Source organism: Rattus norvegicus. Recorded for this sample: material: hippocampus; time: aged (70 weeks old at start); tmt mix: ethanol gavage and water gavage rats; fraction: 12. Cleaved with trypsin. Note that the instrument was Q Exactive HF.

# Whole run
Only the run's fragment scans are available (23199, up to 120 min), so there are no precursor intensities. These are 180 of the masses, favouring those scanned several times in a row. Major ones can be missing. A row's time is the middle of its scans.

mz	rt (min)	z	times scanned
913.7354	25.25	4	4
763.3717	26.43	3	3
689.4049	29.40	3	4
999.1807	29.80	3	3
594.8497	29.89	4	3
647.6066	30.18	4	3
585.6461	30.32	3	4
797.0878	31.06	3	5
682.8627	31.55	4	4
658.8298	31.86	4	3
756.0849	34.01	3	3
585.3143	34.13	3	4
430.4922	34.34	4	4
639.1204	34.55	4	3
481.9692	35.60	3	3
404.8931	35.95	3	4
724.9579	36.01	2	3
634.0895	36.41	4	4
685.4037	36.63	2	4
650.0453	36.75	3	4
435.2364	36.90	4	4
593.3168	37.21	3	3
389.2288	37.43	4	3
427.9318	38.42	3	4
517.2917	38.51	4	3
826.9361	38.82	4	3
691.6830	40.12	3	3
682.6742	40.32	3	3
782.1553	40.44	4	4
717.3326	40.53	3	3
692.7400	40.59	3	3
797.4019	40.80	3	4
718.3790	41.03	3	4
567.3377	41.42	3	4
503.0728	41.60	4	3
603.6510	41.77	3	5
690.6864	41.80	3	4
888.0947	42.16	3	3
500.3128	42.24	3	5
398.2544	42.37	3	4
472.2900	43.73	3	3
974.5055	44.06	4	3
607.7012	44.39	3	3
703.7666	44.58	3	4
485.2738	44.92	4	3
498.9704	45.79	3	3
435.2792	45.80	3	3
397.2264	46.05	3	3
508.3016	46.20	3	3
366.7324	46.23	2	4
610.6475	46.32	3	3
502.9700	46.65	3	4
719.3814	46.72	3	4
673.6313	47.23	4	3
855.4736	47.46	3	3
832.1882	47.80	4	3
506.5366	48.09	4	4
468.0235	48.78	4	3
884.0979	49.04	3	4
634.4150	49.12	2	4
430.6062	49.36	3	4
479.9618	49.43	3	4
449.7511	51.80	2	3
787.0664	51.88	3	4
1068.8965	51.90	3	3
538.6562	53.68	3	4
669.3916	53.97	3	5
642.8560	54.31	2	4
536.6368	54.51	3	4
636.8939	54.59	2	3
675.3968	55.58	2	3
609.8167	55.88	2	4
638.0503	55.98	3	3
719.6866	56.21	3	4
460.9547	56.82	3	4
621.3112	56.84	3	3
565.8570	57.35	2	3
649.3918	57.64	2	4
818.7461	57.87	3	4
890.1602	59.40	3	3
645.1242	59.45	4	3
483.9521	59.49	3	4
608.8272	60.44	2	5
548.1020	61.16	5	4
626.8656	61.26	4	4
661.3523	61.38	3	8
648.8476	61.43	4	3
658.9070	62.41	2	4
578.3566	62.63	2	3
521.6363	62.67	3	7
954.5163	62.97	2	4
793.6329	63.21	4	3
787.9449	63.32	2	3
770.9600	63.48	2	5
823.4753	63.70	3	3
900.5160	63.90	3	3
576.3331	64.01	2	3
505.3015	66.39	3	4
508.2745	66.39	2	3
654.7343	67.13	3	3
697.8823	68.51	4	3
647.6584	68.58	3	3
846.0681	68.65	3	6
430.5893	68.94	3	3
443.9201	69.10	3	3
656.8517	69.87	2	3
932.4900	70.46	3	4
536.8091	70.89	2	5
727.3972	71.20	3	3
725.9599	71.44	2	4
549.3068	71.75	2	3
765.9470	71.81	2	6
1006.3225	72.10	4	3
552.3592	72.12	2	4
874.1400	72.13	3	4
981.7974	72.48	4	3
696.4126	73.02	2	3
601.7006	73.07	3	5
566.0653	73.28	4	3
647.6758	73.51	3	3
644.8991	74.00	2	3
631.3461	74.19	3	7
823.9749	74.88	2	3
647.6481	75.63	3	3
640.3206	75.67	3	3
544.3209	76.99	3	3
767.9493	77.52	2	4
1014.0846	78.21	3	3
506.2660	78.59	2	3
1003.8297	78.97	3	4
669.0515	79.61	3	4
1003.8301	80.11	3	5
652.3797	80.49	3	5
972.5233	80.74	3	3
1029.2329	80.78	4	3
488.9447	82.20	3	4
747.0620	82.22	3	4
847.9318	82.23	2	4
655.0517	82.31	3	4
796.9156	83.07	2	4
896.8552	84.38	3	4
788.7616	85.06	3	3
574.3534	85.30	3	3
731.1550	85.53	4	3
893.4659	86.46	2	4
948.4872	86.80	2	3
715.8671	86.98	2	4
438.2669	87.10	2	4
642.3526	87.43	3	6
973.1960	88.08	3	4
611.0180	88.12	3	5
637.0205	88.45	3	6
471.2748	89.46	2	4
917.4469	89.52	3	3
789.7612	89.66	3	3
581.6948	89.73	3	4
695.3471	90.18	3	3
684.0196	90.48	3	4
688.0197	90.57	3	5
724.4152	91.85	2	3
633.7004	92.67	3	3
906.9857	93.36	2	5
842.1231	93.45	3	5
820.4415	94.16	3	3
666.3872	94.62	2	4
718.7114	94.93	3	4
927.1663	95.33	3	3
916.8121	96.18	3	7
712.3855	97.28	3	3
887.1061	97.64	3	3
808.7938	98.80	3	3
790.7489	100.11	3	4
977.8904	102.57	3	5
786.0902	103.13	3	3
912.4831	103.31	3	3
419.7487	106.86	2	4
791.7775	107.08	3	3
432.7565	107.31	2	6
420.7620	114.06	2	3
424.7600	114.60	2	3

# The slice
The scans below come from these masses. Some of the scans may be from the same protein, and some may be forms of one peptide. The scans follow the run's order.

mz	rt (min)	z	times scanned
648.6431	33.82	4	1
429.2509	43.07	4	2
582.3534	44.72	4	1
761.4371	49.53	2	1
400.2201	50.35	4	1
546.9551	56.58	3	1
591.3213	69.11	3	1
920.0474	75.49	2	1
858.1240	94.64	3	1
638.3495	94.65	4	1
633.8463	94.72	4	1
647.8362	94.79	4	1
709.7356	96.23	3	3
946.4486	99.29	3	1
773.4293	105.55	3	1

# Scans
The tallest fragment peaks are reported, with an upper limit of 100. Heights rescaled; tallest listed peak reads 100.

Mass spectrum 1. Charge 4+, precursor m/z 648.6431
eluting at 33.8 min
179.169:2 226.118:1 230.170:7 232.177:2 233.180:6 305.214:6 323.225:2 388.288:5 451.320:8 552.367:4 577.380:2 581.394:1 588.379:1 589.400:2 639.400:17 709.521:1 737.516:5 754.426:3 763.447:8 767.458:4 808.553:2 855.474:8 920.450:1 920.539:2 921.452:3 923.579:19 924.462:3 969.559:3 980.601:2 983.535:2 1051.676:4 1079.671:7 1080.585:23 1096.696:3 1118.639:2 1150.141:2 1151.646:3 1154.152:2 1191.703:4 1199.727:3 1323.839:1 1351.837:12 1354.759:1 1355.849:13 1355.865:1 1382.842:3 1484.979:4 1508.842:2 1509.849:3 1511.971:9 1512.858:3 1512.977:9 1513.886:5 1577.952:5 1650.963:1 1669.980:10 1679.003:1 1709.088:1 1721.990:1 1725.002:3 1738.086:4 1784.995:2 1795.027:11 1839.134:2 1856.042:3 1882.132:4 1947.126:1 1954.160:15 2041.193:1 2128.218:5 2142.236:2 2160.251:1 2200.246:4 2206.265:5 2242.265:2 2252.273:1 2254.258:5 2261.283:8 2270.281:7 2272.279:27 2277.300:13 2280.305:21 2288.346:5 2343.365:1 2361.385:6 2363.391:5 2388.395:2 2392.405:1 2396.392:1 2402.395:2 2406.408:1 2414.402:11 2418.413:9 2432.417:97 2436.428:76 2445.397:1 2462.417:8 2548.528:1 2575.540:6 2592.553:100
Proposed peptide: [TMTpro]-K[TMTpro]ADGVK[TMTpro]PQTN[Deamidated]STK[TMTpro]
Estimated probability: 99%
From: Calcium/calmodulin-dependent protein kinase type II subunit beta (Camk2b, P08413)
Peak labels: 305.214 whole tag, 451.320 y1, 552.367 y2, 639.400 y3, 709.521 a1, 737.516 b1, 754.426 y4, 808.553 b2, 855.474 y5, 923.579 b3, 980.601 b4, 983.535 y6, 1051.676 a5, 1079.671 b5, 1080.585 y7, 1511.971 b6, 1512.977 b6 isotope, 1650.963 y10-H2O

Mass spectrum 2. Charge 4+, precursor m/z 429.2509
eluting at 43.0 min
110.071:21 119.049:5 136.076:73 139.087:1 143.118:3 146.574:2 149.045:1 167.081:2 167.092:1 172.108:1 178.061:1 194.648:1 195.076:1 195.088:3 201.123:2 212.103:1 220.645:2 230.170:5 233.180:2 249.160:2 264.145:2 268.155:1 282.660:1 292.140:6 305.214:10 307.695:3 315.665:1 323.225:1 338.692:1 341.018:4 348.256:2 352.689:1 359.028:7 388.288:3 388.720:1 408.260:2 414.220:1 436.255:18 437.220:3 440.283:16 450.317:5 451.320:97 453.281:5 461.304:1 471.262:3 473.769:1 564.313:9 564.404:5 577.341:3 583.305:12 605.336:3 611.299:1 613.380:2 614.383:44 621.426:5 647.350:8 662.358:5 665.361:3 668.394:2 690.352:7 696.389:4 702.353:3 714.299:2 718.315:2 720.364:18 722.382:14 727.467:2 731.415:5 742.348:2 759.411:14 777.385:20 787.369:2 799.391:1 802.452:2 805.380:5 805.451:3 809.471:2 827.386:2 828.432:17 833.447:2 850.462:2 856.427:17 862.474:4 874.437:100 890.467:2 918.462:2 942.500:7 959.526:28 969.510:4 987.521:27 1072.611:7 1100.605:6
Proposed peptide: not identified

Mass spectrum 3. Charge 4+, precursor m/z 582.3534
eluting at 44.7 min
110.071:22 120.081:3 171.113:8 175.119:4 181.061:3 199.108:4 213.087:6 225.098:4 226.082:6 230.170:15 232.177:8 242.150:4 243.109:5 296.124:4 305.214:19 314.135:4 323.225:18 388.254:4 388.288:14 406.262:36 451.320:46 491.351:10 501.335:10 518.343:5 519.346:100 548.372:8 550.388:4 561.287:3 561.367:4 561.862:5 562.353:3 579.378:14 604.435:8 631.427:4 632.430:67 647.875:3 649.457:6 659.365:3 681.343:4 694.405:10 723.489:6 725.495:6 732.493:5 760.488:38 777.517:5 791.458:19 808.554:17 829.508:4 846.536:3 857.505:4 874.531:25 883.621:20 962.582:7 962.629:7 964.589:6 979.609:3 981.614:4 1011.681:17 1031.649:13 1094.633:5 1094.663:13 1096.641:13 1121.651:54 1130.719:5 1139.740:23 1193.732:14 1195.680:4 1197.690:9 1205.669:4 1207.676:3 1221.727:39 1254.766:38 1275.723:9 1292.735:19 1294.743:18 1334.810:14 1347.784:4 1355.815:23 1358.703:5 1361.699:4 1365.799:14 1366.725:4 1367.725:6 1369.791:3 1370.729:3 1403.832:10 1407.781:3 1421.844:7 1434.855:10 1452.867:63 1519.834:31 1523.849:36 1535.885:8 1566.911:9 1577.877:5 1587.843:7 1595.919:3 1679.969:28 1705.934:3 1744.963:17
Proposed peptide: [TMTpro]-TIIQNPTDQQK[TMTpro]K[TMTpro]
Estimated probability: 99%
From: Proliferation-associated protein 2G4 (Pa2g4, Q6AYD3)
Peak labels: 171.113 int(PT-CO), 199.108 int(PT), 242.150 int(IQ), 243.109 int(QN), 296.124 int(PTD-H2O), 305.214 whole tag, 314.135 int(PTD), 406.262 b1, 451.320 y1, 491.351 a2, 501.335 b2-H2O, 519.346 b2, 561.367 int(QK[TMTpro]), 561.862 y4-NH3(2+), 604.435 a3, 632.430 b3, 732.493 a4, 760.488 b4, 846.536 a5, 857.505 b5-NH3, 874.531 b5, 883.621 y2, 1011.681 y3, 1139.740 y4, 1254.766 y5, 1355.815 y6, 1434.855 y7-H2O, 1452.867 y7, 1566.911 y8

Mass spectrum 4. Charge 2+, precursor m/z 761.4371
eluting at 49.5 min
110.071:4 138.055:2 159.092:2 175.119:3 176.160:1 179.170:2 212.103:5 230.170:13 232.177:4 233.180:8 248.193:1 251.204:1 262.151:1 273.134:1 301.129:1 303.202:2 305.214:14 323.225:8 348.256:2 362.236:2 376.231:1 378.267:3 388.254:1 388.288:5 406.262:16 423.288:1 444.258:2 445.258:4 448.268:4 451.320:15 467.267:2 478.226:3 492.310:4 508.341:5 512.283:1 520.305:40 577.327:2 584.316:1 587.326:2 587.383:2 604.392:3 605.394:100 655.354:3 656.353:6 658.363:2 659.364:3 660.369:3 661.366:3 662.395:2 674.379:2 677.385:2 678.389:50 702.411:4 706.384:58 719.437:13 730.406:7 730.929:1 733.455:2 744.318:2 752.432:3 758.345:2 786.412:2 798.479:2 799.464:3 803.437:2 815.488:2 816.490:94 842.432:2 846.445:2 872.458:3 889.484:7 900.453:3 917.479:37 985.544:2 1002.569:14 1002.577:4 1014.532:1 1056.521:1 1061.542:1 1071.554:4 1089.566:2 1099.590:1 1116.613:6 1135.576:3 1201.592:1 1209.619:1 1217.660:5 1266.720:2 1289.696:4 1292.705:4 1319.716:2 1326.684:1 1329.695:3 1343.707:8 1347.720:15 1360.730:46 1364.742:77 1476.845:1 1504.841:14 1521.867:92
Proposed peptide: [TMTpro]-TNWPNPGK[TMTpro]
Estimated probability: 99%
From: RAD50-interacting protein 1 (Rint1, A0A8I5ZVY6)
Peak labels: 159.092 immonium W, 212.103 int(PN), 273.134 int(NW-CO), 301.129 int(NW), 305.214 whole tag, 378.267 a1, 406.262 b1, 451.320 y1, 492.310 a2, 508.341 y2, 520.305 b2, 587.383 y3-H2O, 605.394 y3, 678.389 a3, 702.411 y4-NH3, 706.384 b3, 719.437 y4, 752.432 p-H2O(2+), 786.412 b4-NH3, 799.464 y5-NH3, 803.437 b4, 816.490 y5, 889.484 a5, 900.453 b5-NH3, 917.479 b5, 985.544 y6-NH3, 1002.569 y6, 1014.532 b6, 1071.554 b7, 1099.590 y7-NH3, 1116.613 y7, 1521.867 p

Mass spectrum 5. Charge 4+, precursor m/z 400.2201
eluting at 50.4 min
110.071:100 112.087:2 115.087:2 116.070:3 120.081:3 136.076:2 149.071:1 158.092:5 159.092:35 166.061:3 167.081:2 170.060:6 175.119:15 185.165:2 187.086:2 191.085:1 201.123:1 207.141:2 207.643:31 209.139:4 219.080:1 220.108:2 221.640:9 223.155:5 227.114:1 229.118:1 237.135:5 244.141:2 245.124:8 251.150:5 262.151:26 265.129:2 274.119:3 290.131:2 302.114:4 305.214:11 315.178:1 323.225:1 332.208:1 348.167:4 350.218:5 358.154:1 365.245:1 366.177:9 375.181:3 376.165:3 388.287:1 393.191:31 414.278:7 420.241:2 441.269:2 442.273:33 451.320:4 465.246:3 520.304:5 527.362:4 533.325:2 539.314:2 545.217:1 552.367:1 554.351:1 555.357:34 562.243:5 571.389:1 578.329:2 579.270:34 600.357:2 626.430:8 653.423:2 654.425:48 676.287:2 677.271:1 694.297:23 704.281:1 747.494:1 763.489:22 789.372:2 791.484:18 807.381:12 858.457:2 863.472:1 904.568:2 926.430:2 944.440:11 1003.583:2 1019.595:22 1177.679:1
Proposed peptide: [TMTpro]-HLVHLDWMSR
Estimated probability: 99%
From: DmX-like protein 1 (Dmxl1, A0A8I5ZU67)
Peak labels: 110.071 immonium H, 112.087 immonium R-NH3, 158.092 y1-NH3, 159.092 immonium W, 175.119 y1, 191.085 int(MS-CO), 201.123 int(LD-CO), 209.139 int(VH-CO), 219.080 int(MS), 221.640 b1(2+), 223.155 int(HL-CO), 229.118 int(LD), 237.135 int(VH), 244.141 y2-H2O, 245.124 y2-NH3, 251.150 int(HL), 262.151 y2, 274.119 int(DW-CO), 302.114 int(DW), 305.214 whole tag, 350.218 int(LVH), 366.177 int(HLD), 375.181 y3-H2O, 376.165 y3-NH3, 393.191 y3, 414.278 a1, 442.273 b1, 465.246 int(VHLD), 527.362 a2, 555.357 b2, 562.243 y4-NH3, 579.270 y4, 626.430 a3, 654.425 b3, 676.287 y5-H2O, 677.271 y5-NH3, 694.297 y5, 763.489 a4, 789.372 y6-H2O, 791.484 b4, 807.381 y6, 904.568 b5, 926.430 y7-H2O, 944.440 y7, 1019.595 b6

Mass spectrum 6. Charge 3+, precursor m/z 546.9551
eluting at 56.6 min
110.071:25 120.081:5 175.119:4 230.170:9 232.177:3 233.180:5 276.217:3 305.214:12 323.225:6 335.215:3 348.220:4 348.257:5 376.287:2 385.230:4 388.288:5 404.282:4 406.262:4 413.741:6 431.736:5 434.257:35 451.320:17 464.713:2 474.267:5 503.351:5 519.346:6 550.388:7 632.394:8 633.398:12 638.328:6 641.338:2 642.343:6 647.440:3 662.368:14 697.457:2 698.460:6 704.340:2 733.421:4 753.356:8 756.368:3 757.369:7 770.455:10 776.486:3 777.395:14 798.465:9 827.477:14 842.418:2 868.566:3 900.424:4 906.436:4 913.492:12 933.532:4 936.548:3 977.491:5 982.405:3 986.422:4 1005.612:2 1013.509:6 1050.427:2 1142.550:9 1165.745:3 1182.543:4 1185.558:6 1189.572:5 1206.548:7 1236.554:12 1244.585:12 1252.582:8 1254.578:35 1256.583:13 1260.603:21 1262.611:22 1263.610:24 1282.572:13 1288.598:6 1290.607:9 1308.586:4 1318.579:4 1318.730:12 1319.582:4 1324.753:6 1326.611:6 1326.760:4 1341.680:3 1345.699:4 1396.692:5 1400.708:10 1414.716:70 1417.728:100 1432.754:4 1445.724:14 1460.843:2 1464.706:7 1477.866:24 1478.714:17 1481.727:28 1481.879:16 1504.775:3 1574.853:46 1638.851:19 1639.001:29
Proposed peptide: no reliable match

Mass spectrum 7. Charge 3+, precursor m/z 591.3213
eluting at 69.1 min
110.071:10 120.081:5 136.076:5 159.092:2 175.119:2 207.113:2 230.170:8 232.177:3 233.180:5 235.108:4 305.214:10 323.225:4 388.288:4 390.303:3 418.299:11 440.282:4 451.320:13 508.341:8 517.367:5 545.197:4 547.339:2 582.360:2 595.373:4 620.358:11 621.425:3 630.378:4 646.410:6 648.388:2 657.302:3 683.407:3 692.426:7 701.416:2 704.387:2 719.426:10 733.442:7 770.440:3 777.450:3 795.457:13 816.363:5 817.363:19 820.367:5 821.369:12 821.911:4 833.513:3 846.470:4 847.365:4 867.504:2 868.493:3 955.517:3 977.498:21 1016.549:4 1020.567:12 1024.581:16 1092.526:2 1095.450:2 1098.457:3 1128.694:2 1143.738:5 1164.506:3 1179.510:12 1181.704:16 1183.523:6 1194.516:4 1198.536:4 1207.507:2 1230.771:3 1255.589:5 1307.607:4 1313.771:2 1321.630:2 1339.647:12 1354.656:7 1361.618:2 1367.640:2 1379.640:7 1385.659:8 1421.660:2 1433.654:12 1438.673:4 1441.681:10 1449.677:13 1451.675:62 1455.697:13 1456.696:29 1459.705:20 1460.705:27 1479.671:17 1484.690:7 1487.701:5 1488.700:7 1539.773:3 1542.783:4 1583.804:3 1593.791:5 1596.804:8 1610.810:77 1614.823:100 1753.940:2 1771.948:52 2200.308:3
Proposed peptide: no peptide assigned

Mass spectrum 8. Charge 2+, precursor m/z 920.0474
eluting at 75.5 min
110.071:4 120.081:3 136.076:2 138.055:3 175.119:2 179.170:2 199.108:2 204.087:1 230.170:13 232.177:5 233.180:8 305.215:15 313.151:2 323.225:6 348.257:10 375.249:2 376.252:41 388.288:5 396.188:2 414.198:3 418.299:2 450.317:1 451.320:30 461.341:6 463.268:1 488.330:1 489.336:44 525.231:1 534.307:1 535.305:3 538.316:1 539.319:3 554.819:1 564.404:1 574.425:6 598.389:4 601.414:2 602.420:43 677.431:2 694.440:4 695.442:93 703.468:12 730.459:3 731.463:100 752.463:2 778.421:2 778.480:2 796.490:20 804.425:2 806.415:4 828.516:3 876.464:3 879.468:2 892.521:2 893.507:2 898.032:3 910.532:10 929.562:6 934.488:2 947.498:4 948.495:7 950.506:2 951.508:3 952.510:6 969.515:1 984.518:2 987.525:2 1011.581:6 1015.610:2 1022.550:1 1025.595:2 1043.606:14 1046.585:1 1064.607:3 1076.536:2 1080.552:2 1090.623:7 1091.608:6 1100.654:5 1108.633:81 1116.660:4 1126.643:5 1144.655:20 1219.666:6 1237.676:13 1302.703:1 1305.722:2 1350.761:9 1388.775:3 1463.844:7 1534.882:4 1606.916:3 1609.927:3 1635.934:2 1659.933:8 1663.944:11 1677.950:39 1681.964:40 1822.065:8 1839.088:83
Proposed peptide: [TMTpro]-ALLEPTNTPFK[TMTpro]
Estimated probability: 99%
From: DmX-like protein 1 (Dmxl1, A0A8I5ZU67)
Peak labels: 120.081 immonium F, 199.108 int(PT), 305.215 whole tag, 313.151 int(PTN), 348.257 a1, 376.252 b1, 414.198 int(PTNT), 451.320 y1, 461.341 a2, 489.336 b2, 554.819 y7(2+), 574.425 a3, 598.389 y2, 602.420 b3, 677.431 y3-H2O, 695.442 y3, 703.468 a4, 731.463 b4, 778.480 y4-H2O, 796.490 y4, 828.516 b5, 892.521 y5-H2O, 893.507 y5-NH3, 910.532 y5, 929.562 b6, 1011.581 y6, 1015.610 a7, 1025.595 b7-H2O, 1043.606 b7, 1090.623 y7-H2O, 1091.608 y7-NH3, 1108.633 y7, 1116.660 a8, 1126.643 b8-H2O, 1144.655 b8, 1219.666 y8-H2O, 1237.676 y8, 1350.761 y9, 1388.775 b10, 1463.844 y10, 1839.088 p

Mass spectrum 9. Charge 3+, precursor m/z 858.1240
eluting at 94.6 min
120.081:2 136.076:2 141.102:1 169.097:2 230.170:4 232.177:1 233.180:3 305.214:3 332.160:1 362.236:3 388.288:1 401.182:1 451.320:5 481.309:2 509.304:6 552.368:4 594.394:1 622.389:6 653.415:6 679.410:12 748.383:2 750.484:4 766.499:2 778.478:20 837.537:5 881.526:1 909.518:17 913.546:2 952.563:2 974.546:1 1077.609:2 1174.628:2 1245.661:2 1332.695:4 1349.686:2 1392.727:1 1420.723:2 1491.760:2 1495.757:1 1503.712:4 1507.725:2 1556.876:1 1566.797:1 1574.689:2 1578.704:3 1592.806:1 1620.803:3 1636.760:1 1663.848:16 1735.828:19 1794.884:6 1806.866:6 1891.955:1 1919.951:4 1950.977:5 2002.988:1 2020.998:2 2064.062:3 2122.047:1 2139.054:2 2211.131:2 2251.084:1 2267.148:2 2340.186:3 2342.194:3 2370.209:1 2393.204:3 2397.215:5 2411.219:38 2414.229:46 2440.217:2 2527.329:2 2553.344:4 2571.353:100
Proposed peptide: [TMTpro]-GFLGVMPAYSAAEDALTTK[TMTpro] and a sodium ion in place of a proton (+21.982 Da), position not fixed by the fragments
Estimated probability: 90%
From: Ketimine reductase mu-crystallin (Crym, Q9QYU4)
Peak labels: 120.081 immonium F, 136.076 immonium Y, 141.102 int(PA-CO), 169.097 int(PA), 305.214 whole tag, 332.160 int(PAY), 362.236 b1, 451.320 y1, 481.309 a2, 509.304 b2, 552.368 y2, 594.394 a3, 622.389 b3, 653.415 y3, 679.410 b4, 748.383 y11(2+), 750.484 a5, 766.499 y4, 778.478 b5, 837.537 y5, 881.526 a6, 909.518 b6, 952.563 y6, 1077.609 b8, 1174.628 y8, 1245.661 y9, 1332.695 y10, 1495.757 y11, 1566.797 y12, 1592.806 a13, 1620.803 b13, 1663.848 y13, 1735.828 b14, 1794.884 y14, 1806.866 b15, 1891.955 a16, 1919.951 b16, 1950.977 y16, 2002.988 b17-H2O, 2020.998 b17, 2064.062 y17, 2122.047 b18, 2211.131 y18

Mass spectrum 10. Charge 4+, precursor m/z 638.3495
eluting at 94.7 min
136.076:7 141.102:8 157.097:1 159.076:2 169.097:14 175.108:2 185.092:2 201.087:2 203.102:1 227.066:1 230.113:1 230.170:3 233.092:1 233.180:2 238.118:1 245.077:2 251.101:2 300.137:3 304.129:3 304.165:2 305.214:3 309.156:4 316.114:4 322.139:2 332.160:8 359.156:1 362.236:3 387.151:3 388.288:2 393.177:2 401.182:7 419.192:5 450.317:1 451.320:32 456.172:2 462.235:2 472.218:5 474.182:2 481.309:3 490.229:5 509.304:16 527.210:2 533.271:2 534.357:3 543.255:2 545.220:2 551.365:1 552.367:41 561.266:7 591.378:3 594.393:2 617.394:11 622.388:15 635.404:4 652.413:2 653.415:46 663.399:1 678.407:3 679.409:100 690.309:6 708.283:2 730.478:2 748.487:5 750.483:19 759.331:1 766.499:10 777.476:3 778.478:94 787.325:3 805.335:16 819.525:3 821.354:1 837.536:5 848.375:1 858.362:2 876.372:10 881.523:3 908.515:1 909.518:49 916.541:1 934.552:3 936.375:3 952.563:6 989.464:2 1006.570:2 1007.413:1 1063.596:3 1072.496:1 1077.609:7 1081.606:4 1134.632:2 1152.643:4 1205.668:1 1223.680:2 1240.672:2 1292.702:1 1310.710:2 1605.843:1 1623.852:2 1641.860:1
Compared with scan 9, this peptide measures about 21.98 Da lighter. Shared peaks include scan 9's b6, b8, y1, y2, y3, y4, y5 and y6. Shifted by that mass: scan 9's y8 to 1152.643, y9 to 1223.680, y10 to 1310.710, y13 to 1641.860.
Proposed peptide: [TMTpro]-GFLGVMPAYSAAEDALTTK[TMTpro]
Estimated probability: 99%
From: Ketimine reductase mu-crystallin (Crym, Q9QYU4)
Peak labels: 136.076 immonium Y, 141.102 int(PA-CO), 157.097 int(GV), 159.076 int(SA), 169.097 int(PA), 175.108 int(TT-CO), 185.092 int(TT-H2O), 201.087 int(AE), 203.102 int(TT), 227.066 int(ED-H2O), 230.113 int(SAA), 233.092 int(YS-H2O), 245.077 int(ED), 251.101 int(YS), 300.137 int(MPA), 304.129 int(AYS-H2O), 305.214 whole tag, 316.114 int(AED), 322.139 int(AYS), 332.160 int(PAY), 359.156 int(SAAE), 362.236 b1, 387.151 int(AAED), 393.177 int(AYSA), 419.192 int(PAYS), 451.320 y1, 481.309 a2, 490.229 int(PAYSA), 509.304 b2, 534.357 y2-H2O, 552.367 y2, 561.266 int(PAYSAA), 594.393 a3, 622.388 b3, 635.404 y3-H2O, 653.415 y3, 679.409 b4, 748.487 y4-H2O, 750.483 a5, 766.499 y4, 778.478 b5, 819.525 y5-H2O, 837.536 y5, 881.523 a6, 909.518 b6, 934.552 y6-H2O, 952.563 y6, 1006.570 b7, 1063.596 y7-H2O, 1077.609 b8, 1081.606 y7, 1134.632 y8-H2O, 1152.643 y8, 1205.668 y9-H2O, 1223.680 y9, 1240.672 b9, 1292.702 y10-H2O, 1310.710 y10, 1623.852 y13-H2O, 1641.860 y13

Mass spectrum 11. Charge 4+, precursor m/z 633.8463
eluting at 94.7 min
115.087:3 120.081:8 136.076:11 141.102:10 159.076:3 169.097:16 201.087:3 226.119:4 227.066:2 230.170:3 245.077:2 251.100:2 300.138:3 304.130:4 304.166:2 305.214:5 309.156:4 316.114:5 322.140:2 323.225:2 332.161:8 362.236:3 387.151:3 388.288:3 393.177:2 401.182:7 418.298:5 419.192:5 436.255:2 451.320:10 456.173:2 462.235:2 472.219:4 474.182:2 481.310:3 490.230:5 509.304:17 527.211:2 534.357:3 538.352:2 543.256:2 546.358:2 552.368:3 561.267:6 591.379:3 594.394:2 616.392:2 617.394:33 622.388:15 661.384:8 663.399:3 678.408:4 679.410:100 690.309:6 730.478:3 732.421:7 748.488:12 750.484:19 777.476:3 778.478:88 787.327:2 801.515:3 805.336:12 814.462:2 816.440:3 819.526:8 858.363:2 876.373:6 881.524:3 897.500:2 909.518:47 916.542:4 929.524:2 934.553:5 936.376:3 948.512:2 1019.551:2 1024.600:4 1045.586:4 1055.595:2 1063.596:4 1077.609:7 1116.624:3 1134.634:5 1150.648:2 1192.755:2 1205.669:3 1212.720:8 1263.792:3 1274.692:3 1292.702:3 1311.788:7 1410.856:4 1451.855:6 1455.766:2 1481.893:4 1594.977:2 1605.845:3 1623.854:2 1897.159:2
Against scan 10, the neutral mass is about 18.01 Da lighter. Recurring here: scan 10's b2, b3, b4, b5, b6, b8, y1 and y2. Moved by the same mass: scan 10's y4 to 748.488, y5 to 819.526, y6 to 934.553, y7 to 1063.596, y8 to 1134.634.
Proposed peptide: [TMTpro]-GFLGVMPAYSAAEDALT[Dehydrated]TK[TMTpro]
Estimated probability: 80%
Other candidates: [TMTpro]-GFLGVMPAYSAAEDALTT[Dehydrated]K[TMTpro], 10%
The doubt is over which residue is modified.
From: Ketimine reductase mu-crystallin (Crym, Q9QYU4)
Peak labels for the first candidate: 120.081 immonium F, 136.076 immonium Y, 141.102 int(PA-CO), 159.076 int(SA), 169.097 int(PA), 201.087 int(AE), 227.066 int(ED-H2O), 245.077 int(ED), 300.138 int(MPA), 304.130 int(AYS-H2O), 305.214 whole tag, 316.114 int(AED), 322.140 int(AYS), 332.161 int(PAY), 362.236 b1, 387.151 int(AAED), 393.177 int(AYSA), 419.192 int(PAYS), 451.320 y1, 481.310 a2, 490.230 int(PAYSA), 509.304 b2, 534.357 y2-H2O, 552.368 y2, 561.267 int(PAYSAA), 594.394 a3, 617.394 y3-H2O, 622.388 b3, 679.410 b4, 730.478 y4-H2O, 748.488 y4, 750.484 a5, 778.478 b5, 801.515 y5-H2O, 819.526 y5, 881.524 a6, 909.518 b6, 916.542 y6-H2O, 934.553 y6, 1045.586 y7-H2O, 1063.596 y7, 1077.609 b8, 1116.624 y8-H2O, 1134.634 y8, 1205.669 y9, 1274.692 y10-H2O, 1292.702 y10, 1455.766 y11, 1605.845 y13-H2O, 1623.854 y13

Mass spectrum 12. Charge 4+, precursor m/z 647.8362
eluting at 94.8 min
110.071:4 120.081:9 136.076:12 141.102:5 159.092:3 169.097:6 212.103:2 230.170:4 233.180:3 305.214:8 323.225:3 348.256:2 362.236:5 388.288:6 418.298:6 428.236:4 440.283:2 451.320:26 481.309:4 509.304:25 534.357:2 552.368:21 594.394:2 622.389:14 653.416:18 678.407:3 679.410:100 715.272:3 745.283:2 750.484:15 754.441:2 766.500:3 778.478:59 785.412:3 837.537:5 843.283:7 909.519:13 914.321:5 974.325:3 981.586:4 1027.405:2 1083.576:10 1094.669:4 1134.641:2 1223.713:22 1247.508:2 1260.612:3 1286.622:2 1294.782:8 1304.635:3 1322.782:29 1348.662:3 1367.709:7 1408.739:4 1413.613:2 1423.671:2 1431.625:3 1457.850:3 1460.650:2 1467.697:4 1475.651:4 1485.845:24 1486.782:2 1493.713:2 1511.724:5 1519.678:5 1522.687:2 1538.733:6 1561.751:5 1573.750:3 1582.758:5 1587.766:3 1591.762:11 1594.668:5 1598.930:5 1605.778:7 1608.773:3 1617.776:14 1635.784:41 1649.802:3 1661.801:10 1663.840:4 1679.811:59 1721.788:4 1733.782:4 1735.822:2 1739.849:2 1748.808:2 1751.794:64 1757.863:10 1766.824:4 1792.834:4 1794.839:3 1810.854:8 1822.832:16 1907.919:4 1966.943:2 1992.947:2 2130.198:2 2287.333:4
Compared with scan 10, the neutral mass is about 37.95 Da heavier. Recurring here: scan 10's b4, b5, b6, y1, y2, y3, y4 and y5. Shifted by that mass: scan 10's y10 to 1348.662, y13 to 1679.811.
Proposed peptide: [TMTpro]-GFLGVMPAYSAAEDALTTK[TMTpro] with a calcium ion in place of two protons (+37.947 Da) (unlocalised)
Estimated probability: 90%
From: Ketimine reductase mu-crystallin (Crym, Q9QYU4)
Peak labels: 120.081 immonium F, 136.076 immonium Y, 141.102 int(PA-CO), 169.097 int(PA), 305.214 whole tag, 362.236 b1, 451.320 y1, 481.309 a2, 509.304 b2, 534.357 y2-H2O, 552.368 y2, 594.394 a3, 622.389 b3, 653.416 y3, 679.410 b4, 750.484 a5, 766.500 y4, 778.478 b5, 837.537 y5, 909.519 b6, 1348.662 y10, 1493.713 y11-H2O, 1511.724 y11, 1582.758 y12, 1661.801 y13-H2O, 1679.811 y13, 1733.782 b14-H2O, 1751.794 b14, 1792.834 y14-H2O, 1794.839 a15, 1810.854 y14, 1822.832 b15, 1966.943 y16

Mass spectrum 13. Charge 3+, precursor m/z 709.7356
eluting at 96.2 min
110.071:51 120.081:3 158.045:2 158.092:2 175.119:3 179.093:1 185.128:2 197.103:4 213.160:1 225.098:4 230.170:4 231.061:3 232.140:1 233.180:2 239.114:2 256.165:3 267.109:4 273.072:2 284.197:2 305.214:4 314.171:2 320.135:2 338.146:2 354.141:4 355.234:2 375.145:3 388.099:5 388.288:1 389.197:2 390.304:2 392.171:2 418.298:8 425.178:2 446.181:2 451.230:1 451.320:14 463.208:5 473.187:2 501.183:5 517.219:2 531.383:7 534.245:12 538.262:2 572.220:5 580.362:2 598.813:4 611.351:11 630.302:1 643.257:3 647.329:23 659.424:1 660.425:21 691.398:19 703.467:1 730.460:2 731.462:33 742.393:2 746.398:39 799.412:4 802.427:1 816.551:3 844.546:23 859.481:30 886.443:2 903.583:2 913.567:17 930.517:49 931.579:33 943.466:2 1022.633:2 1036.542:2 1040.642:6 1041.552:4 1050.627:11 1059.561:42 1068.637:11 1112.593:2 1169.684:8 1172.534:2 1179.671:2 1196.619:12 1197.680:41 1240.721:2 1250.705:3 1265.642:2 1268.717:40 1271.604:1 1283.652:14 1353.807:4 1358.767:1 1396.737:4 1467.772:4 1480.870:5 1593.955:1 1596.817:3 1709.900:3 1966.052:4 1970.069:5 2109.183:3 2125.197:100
Proposed peptide: [TMTpro]-LIEALSHEAIVLAAC[Carbamidomethyl]GR
Estimated probability: 99%
From: Protein RCC2 (Rcc2, F1LVV4)
Peak labels: 110.071 immonium H, 158.092 y1-NH3, 175.119 y1, 185.128 int(AL), 197.103 int(SH-CO), 213.160 int(IV), 225.098 int(SH), 232.140 y2, 239.114 int(HE-CO), 256.165 int(LAA), 267.109 int(HE), 284.197 int(AIV), 305.214 whole tag, 314.171 int(IEA), 320.135 int(HEA-H2O), 338.146 int(HEA), 354.141 int(SHE), 355.234 int(VLAA), 375.145 y3-NH3, 390.304 a1, 392.171 y3, 418.298 b1, 425.178 int(SHEA), 446.181 y4-NH3, 451.230 int(HEAI), 463.208 y4, 517.219 y5-NH3, 531.383 b2, 534.245 y5, 598.813 y11(2+), 630.302 y6-NH3, 647.329 y6, 660.425 b3, 691.398 b10(2+), 703.467 a4, 731.462 b4, 746.398 y7, 816.551 a5, 844.546 b5, 859.481 y8, 903.583 a6, 913.567 b6-H2O, 930.517 y9, 931.579 b6, 1040.642 a7, 1041.552 y10-H2O, 1050.627 b7-H2O, 1059.561 y10, 1068.637 b7, 1169.684 a8, 1179.671 b8-H2O, 1196.619 y11, 1197.680 b8, 1240.721 a9, 1250.705 b9-H2O, 1265.642 y12-H2O, 1268.717 b9, 1283.652 y12, 1396.737 y13, 1467.772 y14, 1480.870 b11, 1593.955 b12, 1596.817 y15, 1709.900 y16

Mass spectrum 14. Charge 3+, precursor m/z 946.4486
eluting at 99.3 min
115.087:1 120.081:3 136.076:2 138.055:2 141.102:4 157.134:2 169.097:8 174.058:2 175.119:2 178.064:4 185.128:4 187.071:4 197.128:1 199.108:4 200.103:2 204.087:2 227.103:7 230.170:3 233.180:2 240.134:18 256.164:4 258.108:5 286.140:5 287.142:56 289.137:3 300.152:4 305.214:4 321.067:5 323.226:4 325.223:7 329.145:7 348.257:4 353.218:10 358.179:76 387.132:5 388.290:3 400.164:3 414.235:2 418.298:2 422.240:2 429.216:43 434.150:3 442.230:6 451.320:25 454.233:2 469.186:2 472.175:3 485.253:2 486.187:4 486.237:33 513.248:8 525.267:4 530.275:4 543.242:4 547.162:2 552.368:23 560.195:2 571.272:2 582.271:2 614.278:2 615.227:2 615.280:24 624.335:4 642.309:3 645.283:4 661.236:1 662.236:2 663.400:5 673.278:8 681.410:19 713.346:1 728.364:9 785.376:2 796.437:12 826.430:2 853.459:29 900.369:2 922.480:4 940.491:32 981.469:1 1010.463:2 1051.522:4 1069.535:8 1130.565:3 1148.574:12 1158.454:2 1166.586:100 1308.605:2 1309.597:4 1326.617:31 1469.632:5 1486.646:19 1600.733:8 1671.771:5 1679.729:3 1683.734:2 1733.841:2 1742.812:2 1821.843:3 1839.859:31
Proposed peptide: [Acetyl]-MLAAGEIGDVPAALC[Carbamidomethyl]C[Carbamidomethyl]PESGDETK[TMTpro]
Estimated probability: 99%
From: RAD50-interacting protein 1 (Rint1, A0A8I5ZVY6)
Peak labels: 141.102 int(PA-CO), 157.134 int(LA-CO), 169.097 int(PA), 174.058 b1, 185.128 int(LA), 187.071 int(GE), 197.128 int(VP), 199.108 int(PE-CO), 200.103 int(AAG), 227.103 int(PE), 240.134 int(PAA), 256.164 int(LAA), 258.108 int(AGE), 286.140 int(IGD), 287.142 b2, 305.214 whole tag, 321.067 int(C[Carbamidomethyl]C[Carbamidomethyl]), 329.145 int(AAGE), 353.218 int(PAAL), 358.179 b3, 387.132 int(C[Carbamidomethyl]PE), 429.216 b4, 434.150 int(LC[Carbamidomethyl]C[Carbamidomethyl]), 451.320 y1, 486.237 b5, 513.248 int(PAALC[Carbamidomethyl]), 547.162 int(C[Carbamidomethyl]C[Carbamidomethyl]PE), 552.368 y2, 615.227 int(PESGDE), 615.280 b6, 663.400 y3-H2O, 673.278 int(PAALC[Carbamidomethyl]C[Carbamidomethyl]), 681.410 y3, 728.364 b7, 796.437 y4, 853.459 y5, 922.480 y6-H2O, 940.491 y6, 981.469 b10-H2O, 1051.522 y7-H2O, 1069.535 y7, 1148.574 y8-H2O, 1166.586 y8, 1308.605 y9-H2O, 1309.597 y9-NH3, 1326.617 y9, 1469.632 y10-NH3, 1486.646 y10, 1821.843 y14-NH3

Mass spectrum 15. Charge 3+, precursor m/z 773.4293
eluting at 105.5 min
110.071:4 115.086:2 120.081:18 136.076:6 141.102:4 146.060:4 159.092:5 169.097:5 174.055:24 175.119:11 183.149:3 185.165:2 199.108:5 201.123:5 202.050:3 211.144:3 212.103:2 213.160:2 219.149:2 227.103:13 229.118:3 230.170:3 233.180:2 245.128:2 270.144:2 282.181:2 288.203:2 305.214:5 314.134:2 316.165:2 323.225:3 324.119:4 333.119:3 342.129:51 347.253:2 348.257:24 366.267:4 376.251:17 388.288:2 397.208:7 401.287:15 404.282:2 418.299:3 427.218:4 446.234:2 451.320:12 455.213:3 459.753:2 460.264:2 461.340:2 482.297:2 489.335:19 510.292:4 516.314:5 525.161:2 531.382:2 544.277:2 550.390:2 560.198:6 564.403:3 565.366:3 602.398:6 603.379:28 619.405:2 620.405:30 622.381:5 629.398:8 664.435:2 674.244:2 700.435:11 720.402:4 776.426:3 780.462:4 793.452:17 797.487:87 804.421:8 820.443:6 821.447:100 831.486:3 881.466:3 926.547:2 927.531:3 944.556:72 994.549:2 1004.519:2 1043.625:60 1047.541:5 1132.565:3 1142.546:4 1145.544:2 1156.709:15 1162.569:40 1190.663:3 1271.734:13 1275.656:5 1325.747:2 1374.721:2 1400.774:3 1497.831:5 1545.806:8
Proposed peptide: [TMTpro]-AINW[Dioxidation]PEDIVFPALDILR
Estimated probability: 90%
From: Phospholipase A-2-activating protein (Plaa, P54319)
Peak labels: 120.081 immonium F, 141.102 int(PA-CO), 159.092 immonium W, 169.097 int(PA), 175.119 y1, 185.165 int(IV-CO), 199.108 int(PE-CO), 201.123 int(DI-CO), 213.160 int(IV), 227.103 int(PE), 229.118 int(DI), 245.128 int(FP), 282.181 int(PAL), 288.203 y2, 305.214 whole tag, 316.165 int(FPA), 324.119 int(PED-H2O), 333.119 int(NW[Dioxidation]), 342.129 int(PED), 348.257 a1, 376.251 b1, 397.208 int(PALD), 401.287 y3, 455.213 int(PEDI), 461.340 a2, 489.335 b2, 510.292 int(PALDI), 516.314 y4, 560.198 int(W[Dioxidation]PED), 603.379 b3, 629.398 y5, 700.435 y6, 780.462 y7-NH3, 793.452 a4, 797.487 y7, 804.421 b4-NH3, 821.447 b4, 926.547 y8-H2O, 927.531 y8-NH3, 944.556 y8, 1043.625 y9, 1047.541 b6, 1145.544 b7-NH3, 1156.709 y10, 1162.569 b7, 1271.734 y11, 1275.656 b8, 1374.721 b9, 1400.774 y12, 1497.831 y13

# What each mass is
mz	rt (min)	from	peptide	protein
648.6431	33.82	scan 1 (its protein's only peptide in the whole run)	[TMTpro]-K[TMTpro]ADGVK[TMTpro]PQTN[Deamidated]STK[TMTpro]	Camk2b (rests on one peptide)
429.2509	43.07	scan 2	unlabelled	-
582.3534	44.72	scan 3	[TMTpro]-TIIQNPTDQQK[TMTpro]K[TMTpro]	Pa2g4
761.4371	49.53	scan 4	[TMTpro]-TNWPNPGK[TMTpro]	Rint1
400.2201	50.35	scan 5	[TMTpro]-HLVHLDWMSR	Dmxl1
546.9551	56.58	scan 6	unlabelled	-
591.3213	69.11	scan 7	unlabelled	-
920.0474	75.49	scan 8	[TMTpro]-ALLEPTNTPFK[TMTpro]	Dmxl1
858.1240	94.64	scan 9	[TMTpro]-GFLGVMPAYSAAEDALTTK[TMTpro], carrying a sodium ion in place of a proton (+21.982 Da) at an undetermined site	Crym
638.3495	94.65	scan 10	[TMTpro]-GFLGVMPAYSAAEDALTTK[TMTpro]	Crym
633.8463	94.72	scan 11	[TMTpro]-GFLGVMPAYSAAEDALT[Dehydrated]TK[TMTpro] (site uncertain)	Crym
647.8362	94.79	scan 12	[TMTpro]-GFLGVMPAYSAAEDALTTK[TMTpro] plus a calcium ion in place of two protons (+37.947 Da), site not determined	Crym
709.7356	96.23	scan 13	[TMTpro]-LIEALSHEAIVLAAC[Carbamidomethyl]GR	Rcc2
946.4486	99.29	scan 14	[Acetyl]-MLAAGEIGDVPAALC[Carbamidomethyl]C[Carbamidomethyl]PESGDETK[TMTpro]	Rint1
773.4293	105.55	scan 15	[TMTpro]-AINW[Dioxidation]PEDIVFPALDILR	Plaa

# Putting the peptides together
- Scans 4 and 14: 2 peptides of RAD50-interacting protein 1 (Rint1, A0A8I5ZVY6). These scans cover residues 1-24 and 785-792 of its 792 residues.
- Scans 5 and 8: 2 peptides of DmX-like protein 1 (Dmxl1, A0A8I5ZU67). These scans cover residues 1137-1146 and 2609-2619 of its 3064 residues.